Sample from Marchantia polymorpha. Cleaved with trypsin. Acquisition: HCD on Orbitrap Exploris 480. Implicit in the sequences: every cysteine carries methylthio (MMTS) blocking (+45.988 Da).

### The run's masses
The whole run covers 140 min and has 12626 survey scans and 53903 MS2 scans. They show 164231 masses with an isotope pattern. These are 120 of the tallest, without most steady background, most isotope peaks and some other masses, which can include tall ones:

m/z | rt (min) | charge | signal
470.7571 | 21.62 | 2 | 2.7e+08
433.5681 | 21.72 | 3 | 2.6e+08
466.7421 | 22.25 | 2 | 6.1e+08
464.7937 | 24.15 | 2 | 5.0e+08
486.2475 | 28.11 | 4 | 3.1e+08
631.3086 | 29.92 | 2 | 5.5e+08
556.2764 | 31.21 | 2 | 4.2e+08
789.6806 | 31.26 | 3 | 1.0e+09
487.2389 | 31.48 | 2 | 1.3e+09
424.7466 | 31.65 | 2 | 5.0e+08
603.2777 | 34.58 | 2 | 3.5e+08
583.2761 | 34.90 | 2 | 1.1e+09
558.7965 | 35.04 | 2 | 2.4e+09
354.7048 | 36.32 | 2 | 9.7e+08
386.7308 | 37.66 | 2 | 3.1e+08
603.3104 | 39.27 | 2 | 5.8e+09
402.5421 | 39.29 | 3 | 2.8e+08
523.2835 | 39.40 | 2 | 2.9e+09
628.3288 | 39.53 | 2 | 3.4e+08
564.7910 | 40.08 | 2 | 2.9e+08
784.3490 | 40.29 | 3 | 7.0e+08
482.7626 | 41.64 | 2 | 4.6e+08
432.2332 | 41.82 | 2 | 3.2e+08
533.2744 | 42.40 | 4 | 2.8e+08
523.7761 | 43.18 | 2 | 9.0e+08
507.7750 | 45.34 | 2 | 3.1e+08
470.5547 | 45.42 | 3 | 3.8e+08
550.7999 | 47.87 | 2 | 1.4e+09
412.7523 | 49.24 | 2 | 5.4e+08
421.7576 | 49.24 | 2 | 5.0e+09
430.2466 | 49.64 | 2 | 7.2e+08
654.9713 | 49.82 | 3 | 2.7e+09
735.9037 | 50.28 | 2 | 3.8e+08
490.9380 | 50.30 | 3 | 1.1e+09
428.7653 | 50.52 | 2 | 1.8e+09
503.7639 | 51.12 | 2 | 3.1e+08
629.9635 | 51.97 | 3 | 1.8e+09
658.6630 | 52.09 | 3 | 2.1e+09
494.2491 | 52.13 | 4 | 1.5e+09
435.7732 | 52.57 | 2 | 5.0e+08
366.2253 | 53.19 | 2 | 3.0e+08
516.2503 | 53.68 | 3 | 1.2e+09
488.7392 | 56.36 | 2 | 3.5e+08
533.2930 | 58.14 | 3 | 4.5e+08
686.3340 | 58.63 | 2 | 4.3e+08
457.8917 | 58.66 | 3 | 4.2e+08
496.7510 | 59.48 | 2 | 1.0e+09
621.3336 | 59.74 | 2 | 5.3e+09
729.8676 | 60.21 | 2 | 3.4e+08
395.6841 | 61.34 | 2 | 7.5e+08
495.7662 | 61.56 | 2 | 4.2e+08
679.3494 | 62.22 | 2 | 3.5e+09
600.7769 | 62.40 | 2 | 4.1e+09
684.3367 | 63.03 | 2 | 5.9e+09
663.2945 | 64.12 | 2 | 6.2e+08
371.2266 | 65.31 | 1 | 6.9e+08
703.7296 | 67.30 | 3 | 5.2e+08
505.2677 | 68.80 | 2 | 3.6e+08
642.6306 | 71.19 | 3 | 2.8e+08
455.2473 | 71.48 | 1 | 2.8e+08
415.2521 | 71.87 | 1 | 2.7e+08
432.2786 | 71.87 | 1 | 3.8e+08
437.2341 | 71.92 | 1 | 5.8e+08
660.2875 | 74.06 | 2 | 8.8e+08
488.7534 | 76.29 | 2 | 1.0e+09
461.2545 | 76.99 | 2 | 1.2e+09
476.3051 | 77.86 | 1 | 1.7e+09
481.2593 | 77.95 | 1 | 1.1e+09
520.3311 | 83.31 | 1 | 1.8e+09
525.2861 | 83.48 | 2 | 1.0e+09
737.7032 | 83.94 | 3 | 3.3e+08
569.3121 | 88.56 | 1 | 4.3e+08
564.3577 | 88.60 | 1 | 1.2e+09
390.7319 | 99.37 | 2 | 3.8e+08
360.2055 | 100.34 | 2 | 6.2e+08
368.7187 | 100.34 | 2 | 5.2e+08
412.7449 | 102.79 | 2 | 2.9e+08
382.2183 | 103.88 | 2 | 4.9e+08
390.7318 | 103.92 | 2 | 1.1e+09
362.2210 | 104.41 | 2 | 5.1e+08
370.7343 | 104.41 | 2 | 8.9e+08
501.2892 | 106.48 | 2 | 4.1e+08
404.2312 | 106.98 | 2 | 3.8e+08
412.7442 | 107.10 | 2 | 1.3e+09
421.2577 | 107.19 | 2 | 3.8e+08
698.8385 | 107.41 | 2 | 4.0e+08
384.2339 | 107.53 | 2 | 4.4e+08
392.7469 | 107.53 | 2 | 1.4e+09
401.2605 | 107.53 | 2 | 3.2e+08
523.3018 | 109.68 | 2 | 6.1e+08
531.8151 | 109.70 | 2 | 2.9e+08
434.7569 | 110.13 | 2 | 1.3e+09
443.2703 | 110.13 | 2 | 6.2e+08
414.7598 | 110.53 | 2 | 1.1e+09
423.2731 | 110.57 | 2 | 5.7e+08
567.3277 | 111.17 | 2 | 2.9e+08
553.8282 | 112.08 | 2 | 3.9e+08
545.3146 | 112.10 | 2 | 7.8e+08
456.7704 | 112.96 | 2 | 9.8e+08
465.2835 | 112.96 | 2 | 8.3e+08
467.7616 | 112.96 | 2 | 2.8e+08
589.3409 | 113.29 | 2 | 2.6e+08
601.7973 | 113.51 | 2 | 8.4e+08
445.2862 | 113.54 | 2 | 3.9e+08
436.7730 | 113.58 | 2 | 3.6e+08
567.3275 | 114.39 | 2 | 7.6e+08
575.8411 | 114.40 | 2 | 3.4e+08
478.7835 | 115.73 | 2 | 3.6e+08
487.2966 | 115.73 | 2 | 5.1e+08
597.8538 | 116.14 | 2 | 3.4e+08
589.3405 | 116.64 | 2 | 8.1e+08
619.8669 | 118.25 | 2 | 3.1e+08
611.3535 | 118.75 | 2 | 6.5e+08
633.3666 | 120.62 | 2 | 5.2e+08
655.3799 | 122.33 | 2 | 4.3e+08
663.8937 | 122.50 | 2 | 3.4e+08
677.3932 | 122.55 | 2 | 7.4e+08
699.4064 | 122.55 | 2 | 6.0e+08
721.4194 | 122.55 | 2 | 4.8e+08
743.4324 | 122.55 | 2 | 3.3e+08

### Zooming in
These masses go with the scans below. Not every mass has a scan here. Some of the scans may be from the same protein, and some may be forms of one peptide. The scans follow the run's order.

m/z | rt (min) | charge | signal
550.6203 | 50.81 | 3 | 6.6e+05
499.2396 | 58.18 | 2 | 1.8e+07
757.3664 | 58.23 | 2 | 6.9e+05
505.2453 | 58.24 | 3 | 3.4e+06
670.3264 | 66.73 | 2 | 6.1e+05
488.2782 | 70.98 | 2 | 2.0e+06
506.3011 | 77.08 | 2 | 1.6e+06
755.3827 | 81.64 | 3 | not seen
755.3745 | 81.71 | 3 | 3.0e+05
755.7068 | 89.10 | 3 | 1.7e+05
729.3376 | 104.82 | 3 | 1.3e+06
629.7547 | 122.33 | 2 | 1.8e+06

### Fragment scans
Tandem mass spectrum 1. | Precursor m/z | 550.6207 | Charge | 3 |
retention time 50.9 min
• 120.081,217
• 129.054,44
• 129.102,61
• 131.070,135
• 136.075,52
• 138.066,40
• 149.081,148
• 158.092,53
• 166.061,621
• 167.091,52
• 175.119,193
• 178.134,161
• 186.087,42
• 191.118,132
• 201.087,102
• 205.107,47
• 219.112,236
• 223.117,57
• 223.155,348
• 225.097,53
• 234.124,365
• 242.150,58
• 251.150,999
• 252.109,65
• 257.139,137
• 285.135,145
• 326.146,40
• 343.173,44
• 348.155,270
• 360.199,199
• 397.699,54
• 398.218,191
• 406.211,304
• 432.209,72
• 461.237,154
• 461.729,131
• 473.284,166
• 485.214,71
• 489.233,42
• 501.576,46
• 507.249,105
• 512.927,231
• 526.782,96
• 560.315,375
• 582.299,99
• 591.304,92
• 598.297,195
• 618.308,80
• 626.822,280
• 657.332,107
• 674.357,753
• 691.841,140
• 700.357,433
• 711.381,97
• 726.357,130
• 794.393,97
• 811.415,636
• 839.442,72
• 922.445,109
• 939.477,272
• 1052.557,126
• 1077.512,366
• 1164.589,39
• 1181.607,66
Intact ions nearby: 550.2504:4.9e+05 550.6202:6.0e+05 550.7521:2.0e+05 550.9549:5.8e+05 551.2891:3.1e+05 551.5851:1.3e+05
Identified fragments: y1 +R = 175.119, y3 +GQ = 360.199, y4 +I = 473.284, y5 +S = 560.315, y6 +N = 674.357, y7 +H = 811.415, y7++ = 406.211, y8 +Q = 939.477, y9 +L = 1052.557, y9++ = 526.782, y10 +E = 1181.607, y10++ = 591.304, y11++ +A = 626.822, y12++ +F = 700.357, y13+++ +H = 512.927, b2 +LH = 251.150, b3 +F = 398.218, b5 +AE = 598.297, b6 +L = 711.381, b7 +Q = 839.442, y1-NH3 = 158.092, y3-NH3 = 343.173, y6-NH3 = 657.332, y7-NH3 = 794.393, y7-NH3++ = 397.699, y8-NH3 = 922.445, y8-H2O++ = 461.237, y8-NH3++ = 461.729, y10-H2O++ = 582.299, y11-NH3++ = 618.308, y12-NH3++ = 691.841, a2 = 223.155, int. GQ = 186.087, int. FA-CO = 191.118, int. AE = 201.087, int. FA = 219.112, int. LQ = 242.150, int. HN = 252.109, int. HF-CO = 257.139, int. HF = 285.135, int. FAE = 348.155, int. HFAE = 485.214, immonium F = 120.081
Best candidate: LHFAELQHNSIGQR, almost certain, 99%
From: Protein kinase domain-containing protein (AXG93_406s1640, A0A176VEG7)

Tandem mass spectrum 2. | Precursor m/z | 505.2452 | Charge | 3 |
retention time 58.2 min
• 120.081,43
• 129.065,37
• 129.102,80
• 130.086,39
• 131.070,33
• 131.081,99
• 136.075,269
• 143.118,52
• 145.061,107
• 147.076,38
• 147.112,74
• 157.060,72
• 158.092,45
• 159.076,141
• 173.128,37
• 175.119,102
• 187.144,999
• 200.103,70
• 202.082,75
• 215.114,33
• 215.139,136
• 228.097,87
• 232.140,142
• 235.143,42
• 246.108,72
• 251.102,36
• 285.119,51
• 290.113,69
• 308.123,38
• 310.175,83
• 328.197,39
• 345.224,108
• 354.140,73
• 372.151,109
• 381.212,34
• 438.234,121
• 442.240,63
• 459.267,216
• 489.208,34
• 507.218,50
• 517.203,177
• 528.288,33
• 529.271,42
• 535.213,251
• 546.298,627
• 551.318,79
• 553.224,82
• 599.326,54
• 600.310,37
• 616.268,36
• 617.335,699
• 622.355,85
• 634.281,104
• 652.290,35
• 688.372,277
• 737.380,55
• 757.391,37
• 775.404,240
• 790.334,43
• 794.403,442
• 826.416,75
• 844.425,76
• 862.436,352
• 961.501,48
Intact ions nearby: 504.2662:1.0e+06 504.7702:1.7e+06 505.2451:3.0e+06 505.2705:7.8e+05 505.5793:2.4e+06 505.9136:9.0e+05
Identified fragments: y1 +R = 175.119, y2 +G = 232.140, y3 +L = 345.224, y4 +N = 459.267, y5 +S = 546.298, y6 +A = 617.335, y7 +A = 688.372, y8 +S = 775.404, y9 +S = 862.436, y10 +V = 961.501, b2 +SG = 145.061, b3 +T = 246.108, b6 +GSY = 553.224, b7 +V = 652.290, y1-NH3 = 158.092, y2-NH3 = 215.114, y3-NH3 = 328.197, y4-NH3 = 442.240, y5-H2O = 528.288, y5-NH3 = 529.271, y6-H2O = 599.326, y6-NH3 = 600.310, y8-H2O = 757.391, y9-H2O = 844.425, b3-H2O = 228.097, b4-H2O = 285.119, b5-H2O = 372.151, b6-H2O = 535.213, b7-H2O = 634.281, int. GT-CO = 131.081, int. GT = 159.076, int. SN = 202.082, int. SY = 251.102, int. GSY-H2O = 290.113, int. GSY = 308.123, immonium Y = 136.075
Best candidate: SGTGSYVSSAASNLGR, almost certain, 99%
From: Protein kinase domain-containing protein (AXG93_406s1640, A0A176VEG7)

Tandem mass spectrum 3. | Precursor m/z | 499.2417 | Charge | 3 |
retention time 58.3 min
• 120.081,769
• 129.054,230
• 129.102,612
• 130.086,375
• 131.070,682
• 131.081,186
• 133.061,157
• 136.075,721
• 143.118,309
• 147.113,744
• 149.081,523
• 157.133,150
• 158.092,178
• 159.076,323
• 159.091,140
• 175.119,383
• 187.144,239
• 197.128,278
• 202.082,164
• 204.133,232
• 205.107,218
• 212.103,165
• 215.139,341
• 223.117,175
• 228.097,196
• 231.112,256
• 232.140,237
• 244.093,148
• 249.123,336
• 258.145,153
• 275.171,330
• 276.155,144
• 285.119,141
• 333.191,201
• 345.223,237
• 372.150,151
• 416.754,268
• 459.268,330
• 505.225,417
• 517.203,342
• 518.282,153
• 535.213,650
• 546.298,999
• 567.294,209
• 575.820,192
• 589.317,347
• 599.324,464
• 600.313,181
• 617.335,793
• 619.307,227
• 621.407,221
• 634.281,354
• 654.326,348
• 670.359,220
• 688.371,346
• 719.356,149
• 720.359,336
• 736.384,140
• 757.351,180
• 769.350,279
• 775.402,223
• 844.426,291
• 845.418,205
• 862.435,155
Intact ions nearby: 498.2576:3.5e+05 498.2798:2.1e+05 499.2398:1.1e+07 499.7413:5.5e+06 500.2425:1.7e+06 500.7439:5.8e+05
Identified fragments: y1 +R = 175.119, y2 +G = 232.140, y3 +L = 345.223, y4 +N = 459.268, y5 +S = 546.298, y6 +A = 617.335, y7 +A = 688.371, y8 +S = 775.402, y9 +S = 862.435, b5 = 372.150, b6 +Y = 535.213, b7 +V = 634.281, y1-NH3 = 158.092, y6-H2O = 599.324, y6-NH3 = 600.313, y7-H2O = 670.359, y9-H2O = 844.426, b3-H2O = 228.097, b4-H2O = 285.119, b6-H2O = 517.203, immonium Y = 136.075
Best candidate: SGTGS[Dehydrated]YVSSAASNLGR, less likely, 35% / SGT[Dehydrated]GSYVSSAASNLGR, less likely, 30% / S[Dehydrated]GTGSYVSSAASNLGR, less likely, 20%
Too few site-determining ions to place the modification firmly.
From: Protein kinase domain-containing protein (AXG93_406s1640, A0A176VEG7)

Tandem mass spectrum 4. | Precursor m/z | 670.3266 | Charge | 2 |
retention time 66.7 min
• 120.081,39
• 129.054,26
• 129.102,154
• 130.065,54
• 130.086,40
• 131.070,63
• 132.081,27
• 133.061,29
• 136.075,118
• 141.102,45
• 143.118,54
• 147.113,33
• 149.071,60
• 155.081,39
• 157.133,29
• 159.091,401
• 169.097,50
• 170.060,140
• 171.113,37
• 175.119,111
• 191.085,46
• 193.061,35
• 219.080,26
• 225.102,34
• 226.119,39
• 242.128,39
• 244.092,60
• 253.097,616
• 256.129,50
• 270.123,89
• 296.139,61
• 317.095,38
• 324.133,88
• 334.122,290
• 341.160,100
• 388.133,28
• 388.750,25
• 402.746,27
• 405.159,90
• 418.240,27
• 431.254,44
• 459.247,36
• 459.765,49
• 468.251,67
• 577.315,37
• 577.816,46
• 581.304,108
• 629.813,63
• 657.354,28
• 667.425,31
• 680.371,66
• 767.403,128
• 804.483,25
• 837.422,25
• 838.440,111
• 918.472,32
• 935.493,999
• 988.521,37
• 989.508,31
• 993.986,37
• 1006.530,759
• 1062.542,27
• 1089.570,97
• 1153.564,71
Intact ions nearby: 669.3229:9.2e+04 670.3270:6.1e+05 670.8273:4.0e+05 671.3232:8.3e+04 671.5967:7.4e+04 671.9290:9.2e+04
Identified fragments: y1 +R = 175.119, y4 +ATA = 418.240, y5 +Y = 581.304, y6 +V = 680.371, y7 +S = 767.403, y8 +A = 838.440, y9 +P = 935.493, y9++ = 468.251, y10 +A = 1006.530, y11 +M[Oxidation] = 1153.564, b2 +WM[Oxidation] = 334.122, b3 +A = 405.159, y9-NH3 = 918.472, y9-H2O++ = 459.247, y10-H2O = 988.521, y10-NH3 = 989.508, y11-CH4SO = 1089.570, b2-CH4SO = 270.123, b3-CH4SO = 341.160, int. AP-CO = 141.102, int. AP = 169.097, int. M[Oxidation]A-CO = 191.085, int. M[Oxidation]A = 219.080, int. PAS = 256.129, immonium Y = 136.075, immonium W = 159.091
Best candidate: WM[Oxidation]APASVYATAR, almost certain, 99%
From: Protein kinase domain-containing protein (AXG93_406s1640, A0A176VEG7)

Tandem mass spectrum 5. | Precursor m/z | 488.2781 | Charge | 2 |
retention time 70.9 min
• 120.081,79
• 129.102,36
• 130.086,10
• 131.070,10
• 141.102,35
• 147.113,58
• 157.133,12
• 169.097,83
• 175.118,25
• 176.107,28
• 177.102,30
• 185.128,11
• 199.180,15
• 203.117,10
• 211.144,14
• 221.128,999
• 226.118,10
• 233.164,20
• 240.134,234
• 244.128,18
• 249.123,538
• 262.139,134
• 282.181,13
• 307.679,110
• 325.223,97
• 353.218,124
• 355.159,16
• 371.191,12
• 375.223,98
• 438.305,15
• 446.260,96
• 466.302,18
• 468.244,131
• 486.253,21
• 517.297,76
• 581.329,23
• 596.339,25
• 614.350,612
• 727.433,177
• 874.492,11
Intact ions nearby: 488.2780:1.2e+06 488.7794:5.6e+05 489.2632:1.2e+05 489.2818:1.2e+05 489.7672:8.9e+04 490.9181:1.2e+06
Identified fragments: y1 +K = 147.113, y2 +D = 262.139, y3 +L = 375.223, y4 +A = 446.260, y5 +A = 517.297, y6 +P = 614.350, y6++ = 307.679, y7 +I = 727.433, b2 +TF = 249.123, y1-H2O = 129.102, y1-NH3 = 130.086, y2-H2O = 244.128, y6-H2O = 596.339, a2 = 221.128, int. PA-CO = 141.102, int. AL-CO = 157.133, int. PA = 169.097, int. AL = 185.128, int. IP = 211.144, int. PAA = 240.134, int. IPA = 282.181, int. IPAA = 353.218, int. AALD = 371.191, int. PAALD = 468.244, immonium F = 120.081
Best candidate: TFIPAALDK, almost certain, 99%
From: Protein kinase domain-containing protein (AXG93_406s1640, A0A176VEG7)

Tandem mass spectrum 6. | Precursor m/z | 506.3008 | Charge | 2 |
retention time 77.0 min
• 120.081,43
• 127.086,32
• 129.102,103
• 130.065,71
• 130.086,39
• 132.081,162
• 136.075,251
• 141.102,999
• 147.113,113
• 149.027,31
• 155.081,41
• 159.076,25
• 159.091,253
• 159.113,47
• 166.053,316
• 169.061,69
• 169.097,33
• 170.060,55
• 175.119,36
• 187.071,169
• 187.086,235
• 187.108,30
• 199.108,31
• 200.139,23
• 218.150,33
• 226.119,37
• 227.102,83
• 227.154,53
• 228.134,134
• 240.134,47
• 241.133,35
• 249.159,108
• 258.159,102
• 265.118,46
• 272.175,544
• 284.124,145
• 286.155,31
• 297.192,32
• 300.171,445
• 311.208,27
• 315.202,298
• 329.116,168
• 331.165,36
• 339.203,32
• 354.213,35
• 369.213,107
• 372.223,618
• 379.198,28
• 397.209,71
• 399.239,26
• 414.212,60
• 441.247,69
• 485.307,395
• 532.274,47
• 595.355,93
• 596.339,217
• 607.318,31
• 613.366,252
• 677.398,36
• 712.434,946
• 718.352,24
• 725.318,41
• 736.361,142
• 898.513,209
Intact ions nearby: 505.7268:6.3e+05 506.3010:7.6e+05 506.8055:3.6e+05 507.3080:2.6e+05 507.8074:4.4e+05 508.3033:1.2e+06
Identified fragments: y1 +K = 147.113, y2 +A = 218.150, y3 +P = 315.202, y4 +G = 372.223, y5 +I = 485.307, y6 +Q = 613.366, y7 +V = 712.434, y8 +W = 898.513, b2 +LW = 300.171, b3 +V = 399.239, y1-H2O = 129.102, y1-NH3 = 130.086, y2-H2O = 200.139, y3-H2O = 297.192, y4-H2O = 354.213, y6-NH3 = 596.339, y8-NH3++ = 441.247, a2 = 272.175, int. GP-CO = 127.086, int. PA-CO = 141.102, int. GP = 155.081, int. PA = 169.097, int. GPA = 226.119, int. VQ = 228.134, int. WV-CO = 258.159, int. WV = 286.155, int. IGPA = 339.203, int. WVQ = 414.212, immonium W = 159.091
Best candidate: LWVQIGPAK, almost certain, 99%
From: Protein kinase domain-containing protein (AXG93_406s1640, A0A176VEG7)

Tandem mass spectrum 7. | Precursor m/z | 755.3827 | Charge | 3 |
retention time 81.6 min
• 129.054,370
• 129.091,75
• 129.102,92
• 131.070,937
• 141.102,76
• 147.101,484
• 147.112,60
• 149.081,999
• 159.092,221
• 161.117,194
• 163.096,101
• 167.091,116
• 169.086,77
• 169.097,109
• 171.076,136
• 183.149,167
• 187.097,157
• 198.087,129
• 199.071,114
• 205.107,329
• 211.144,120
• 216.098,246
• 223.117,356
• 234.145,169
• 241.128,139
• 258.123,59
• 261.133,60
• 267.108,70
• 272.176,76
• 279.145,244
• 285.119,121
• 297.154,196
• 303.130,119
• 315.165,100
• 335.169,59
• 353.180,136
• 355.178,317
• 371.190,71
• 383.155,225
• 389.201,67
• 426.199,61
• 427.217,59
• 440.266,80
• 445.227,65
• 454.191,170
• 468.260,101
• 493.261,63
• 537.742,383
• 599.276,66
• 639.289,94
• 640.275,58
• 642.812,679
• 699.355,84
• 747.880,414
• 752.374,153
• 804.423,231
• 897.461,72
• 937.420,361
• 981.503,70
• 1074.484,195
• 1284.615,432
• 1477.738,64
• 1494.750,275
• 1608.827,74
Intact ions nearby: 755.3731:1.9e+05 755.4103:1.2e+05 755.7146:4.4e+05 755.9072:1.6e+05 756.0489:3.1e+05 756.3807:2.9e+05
Identified fragments: y1 +K = 147.112, y2 +S = 234.145, y5 +STA = 493.261, y10 = 937.420, y11 +H = 1074.484, y11++ = 537.742, y13 +PL = 1284.615, y13++ = 642.812, y14++ +L = 699.355, y15 +P = 1494.750, y15++ = 747.880, y16++ +L = 804.423, y17++ +W = 897.461, y19++ +PA = 981.503, b2 +QS = 216.098, b3 +S = 303.130, y1-H2O = 129.102, y4-NH3 = 389.201, y15-NH3 = 1477.738, b2-H2O = 198.087, b2-NH3 = 199.071, b3-H2O = 285.119, b4-NH3 = 383.155, b5-NH3 = 454.191, b6-H2O = 639.289, b6-NH3 = 640.275, b7-H2O = 752.374, int. PA-CO = 141.102, int. PA = 169.097, int. LP-CO = 183.149, int. LP = 211.144, int. AW = 258.123, int. PAW = 355.178, int. PAWL = 468.260, immonium W = 159.092
Best candidate: QSSPAWLPLPLHGGNSESTASK, almost certain, 99%
From: Protein kinase domain-containing protein (AXG93_406s1640, A0A176VEG7)

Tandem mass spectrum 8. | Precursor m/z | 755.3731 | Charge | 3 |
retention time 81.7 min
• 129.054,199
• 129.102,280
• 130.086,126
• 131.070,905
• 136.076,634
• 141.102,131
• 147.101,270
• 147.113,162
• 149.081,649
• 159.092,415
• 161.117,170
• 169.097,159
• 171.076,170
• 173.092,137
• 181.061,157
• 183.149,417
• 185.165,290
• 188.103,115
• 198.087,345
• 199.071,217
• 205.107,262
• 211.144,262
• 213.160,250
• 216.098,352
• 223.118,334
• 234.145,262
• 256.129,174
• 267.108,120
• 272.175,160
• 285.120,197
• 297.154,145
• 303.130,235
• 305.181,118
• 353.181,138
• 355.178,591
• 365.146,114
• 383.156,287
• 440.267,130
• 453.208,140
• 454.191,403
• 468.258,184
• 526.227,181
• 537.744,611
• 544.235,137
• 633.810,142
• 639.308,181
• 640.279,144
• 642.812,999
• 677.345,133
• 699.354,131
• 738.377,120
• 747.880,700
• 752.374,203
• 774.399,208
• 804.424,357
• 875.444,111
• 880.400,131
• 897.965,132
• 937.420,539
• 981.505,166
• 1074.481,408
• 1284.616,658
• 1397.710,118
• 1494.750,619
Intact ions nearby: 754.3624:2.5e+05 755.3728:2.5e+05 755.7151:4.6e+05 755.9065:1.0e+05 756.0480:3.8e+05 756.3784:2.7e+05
The same precursor as scan 7 and at about the same time. The peaks in common include that scan's y11++, y13, y13++, y14++, y15, y15++, y16++ and y19++.
Identified fragments: y1 +K = 147.113, y2 +S = 234.145, y3 +A = 305.181, y9 = 880.400, y10 +G = 937.420, y11 +H = 1074.481, y11++ = 537.744, y13 +PL = 1284.616, y13++ = 642.812, y14 +L = 1397.710, y14++ = 699.354, y15 +P = 1494.750, y15++ = 747.880, y16++ +L = 804.424, y19++ +PAW = 981.505, b2 +QS = 216.098, b3 +S = 303.130, y1-H2O = 129.102, y1-NH3 = 130.086, y13-H2O++ = 633.810, b2-H2O = 198.087, b2-NH3 = 199.071, b3-H2O = 285.120, b4-NH3 = 383.156, b5-H2O = 453.208, b5-NH3 = 454.191, b7-H2O = 752.374, a2 = 188.103, int. PA-CO = 141.102, int. PA = 169.097, int. TA = 173.092, int. LP-CO = 183.149, int. LP = 211.144, int. SPA = 256.129, int. PAW = 355.178, int. PAWL = 468.258, immonium W = 159.092
Best candidate: QSSPAWLPLPLHGGNSESTASK, highly likely, 90%
From: Protein kinase domain-containing protein (AXG93_406s1640, A0A176VEG7)

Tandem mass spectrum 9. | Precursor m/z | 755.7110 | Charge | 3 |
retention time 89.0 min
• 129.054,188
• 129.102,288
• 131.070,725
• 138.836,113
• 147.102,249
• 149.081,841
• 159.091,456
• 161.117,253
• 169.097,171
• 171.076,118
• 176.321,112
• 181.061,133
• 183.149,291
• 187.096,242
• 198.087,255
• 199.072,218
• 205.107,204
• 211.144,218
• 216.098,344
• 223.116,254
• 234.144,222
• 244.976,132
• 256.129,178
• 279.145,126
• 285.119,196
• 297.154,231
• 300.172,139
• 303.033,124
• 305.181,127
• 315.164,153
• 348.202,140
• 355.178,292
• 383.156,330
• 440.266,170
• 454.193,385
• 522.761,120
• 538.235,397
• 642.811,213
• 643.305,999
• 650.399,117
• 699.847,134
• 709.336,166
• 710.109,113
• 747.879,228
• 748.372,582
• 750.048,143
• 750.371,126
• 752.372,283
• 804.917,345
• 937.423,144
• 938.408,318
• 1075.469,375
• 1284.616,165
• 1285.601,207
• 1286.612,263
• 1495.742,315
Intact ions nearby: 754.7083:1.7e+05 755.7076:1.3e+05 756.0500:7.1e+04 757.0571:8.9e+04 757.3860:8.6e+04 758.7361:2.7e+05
Relative to scan 7, the neutral mass is about 0.98 Da heavier. Shared peaks include that scan's b2 and y2. Shifted by that mass, divided by the ion's charge: scan 7's y10 to 938.408, y11 to 1075.469, y11++ to 538.235, y13 to 1285.601, y13++ to 643.305.
Identified fragments: y2 +SK = 234.144, y3 +A = 305.181, y7 = 709.336, y10 +GGN[Deamidated] = 938.408, y11 +H = 1075.469, y11++ = 538.235, y13 +PL = 1285.601, y13++ = 643.305, y14++ +L = 699.847, y15 +P = 1495.742, y15++ = 748.372, y16++ +L = 804.917, b2 +QS = 216.098, y1-H2O = 129.102, b2-H2O = 198.087, b2-NH3 = 199.072, b3-H2O = 285.119, b4-NH3 = 383.156, b5-NH3 = 454.193, b7-H2O = 752.372, int. PA = 169.097, int. LP-CO = 183.149, int. LP = 211.144, int. SPA = 256.129, int. WL = 300.172, int. PLH = 348.202, int. PAW = 355.178, immonium W = 159.091, y13 13C = 1286.612
Best candidate: QSSPAWLPLPLHGGN[Deamidated]SESTASK, highly likely, 85%
From: Protein kinase domain-containing protein (AXG93_406s1640, A0A176VEG7)

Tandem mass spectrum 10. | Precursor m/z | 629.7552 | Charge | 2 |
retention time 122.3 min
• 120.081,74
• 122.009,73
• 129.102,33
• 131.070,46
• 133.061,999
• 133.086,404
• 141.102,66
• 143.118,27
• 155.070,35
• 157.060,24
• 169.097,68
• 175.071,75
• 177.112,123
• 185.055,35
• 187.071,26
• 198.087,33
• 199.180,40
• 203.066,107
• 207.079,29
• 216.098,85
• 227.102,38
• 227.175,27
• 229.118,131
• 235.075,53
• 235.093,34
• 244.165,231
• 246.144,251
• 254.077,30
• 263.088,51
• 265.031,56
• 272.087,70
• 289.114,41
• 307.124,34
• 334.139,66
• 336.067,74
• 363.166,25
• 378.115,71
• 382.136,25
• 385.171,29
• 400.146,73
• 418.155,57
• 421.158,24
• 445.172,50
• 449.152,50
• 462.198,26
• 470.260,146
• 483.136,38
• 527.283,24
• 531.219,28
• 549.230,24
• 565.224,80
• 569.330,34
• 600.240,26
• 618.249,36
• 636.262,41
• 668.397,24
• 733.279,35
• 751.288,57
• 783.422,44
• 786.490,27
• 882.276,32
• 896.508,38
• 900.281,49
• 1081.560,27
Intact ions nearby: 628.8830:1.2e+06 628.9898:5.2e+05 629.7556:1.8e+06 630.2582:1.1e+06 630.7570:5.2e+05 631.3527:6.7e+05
Identified fragments: y1 +N = 133.061, y2 +L = 246.144, b2 +DS = 203.066, b4 +SQ = 418.155, b5 +F = 565.224, b6 +A = 636.262, b7 +D = 751.288, b8 +C = 900.281, y2-NH3 = 229.118, b2-H2O = 185.055, b3-H2O = 272.087, b4-H2O = 400.146, b6-H2O = 618.249, b7-H2O = 733.279, b8-H2O = 882.276, a2 = 175.071, int. AD = 187.071, int. SQ-H2O = 198.087, int. IL-CO = 199.180, int. SQ = 216.098, int. IL = 227.175, int. CI-CO = 235.093, int. CI = 263.088, int. DC = 265.031, int. FAD = 334.139, int. ADC = 336.067, int. SQF = 363.166, int. DCI = 378.115, int. ADCI = 449.152, int. QFAD = 462.198, int. FADC = 483.136, immonium F = 120.081
Best candidate: DSSQFADCILN, almost certain, 99%
From: Protein kinase domain-containing protein (AXG93_406s1640, A0A176VEG7)

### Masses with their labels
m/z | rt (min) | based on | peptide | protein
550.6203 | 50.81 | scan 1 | LHFAELQHNSIGQR | Protein kinase domain-containing protein (A0A176VEG7)
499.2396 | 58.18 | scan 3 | SGTGS[Dehydrated]YVSSAASNLGR (site uncertain) | Protein kinase domain-containing protein (A0A176VEG7)
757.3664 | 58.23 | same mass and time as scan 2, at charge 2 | SGTGSYVSSAASNLGR | Protein kinase domain-containing protein (A0A176VEG7)
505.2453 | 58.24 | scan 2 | SGTGSYVSSAASNLGR | Protein kinase domain-containing protein (A0A176VEG7)
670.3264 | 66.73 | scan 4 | WM[Oxidation]APASVYATAR | Protein kinase domain-containing protein (A0A176VEG7)
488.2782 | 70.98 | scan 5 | TFIPAALDK | Protein kinase domain-containing protein (A0A176VEG7)
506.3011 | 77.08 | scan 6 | LWVQIGPAK | Protein kinase domain-containing protein (A0A176VEG7)
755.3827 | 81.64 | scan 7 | QSSPAWLPLPLHGGNSESTASK | Protein kinase domain-containing protein (A0A176VEG7)
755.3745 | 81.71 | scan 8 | QSSPAWLPLPLHGGNSESTASK | Protein kinase domain-containing protein (A0A176VEG7)
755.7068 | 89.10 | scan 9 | QSSPAWLPLPLHGGN[Deamidated]SESTASK | Protein kinase domain-containing protein (A0A176VEG7)
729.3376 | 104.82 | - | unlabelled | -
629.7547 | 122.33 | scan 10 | DSSQFADCILN | Protein kinase domain-containing protein (A0A176VEG7)

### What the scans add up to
- Scans 1, 2, 3, 4, 5, 6, 7, 8, 9 and 10: 7 peptides of Protein kinase domain-containing protein (AXG93_406s1640, A0A176VEG7). These scans cover residues 202-210, 306-317, 347-360, 405-424, 495-516 and 525-540 of its 958 residues.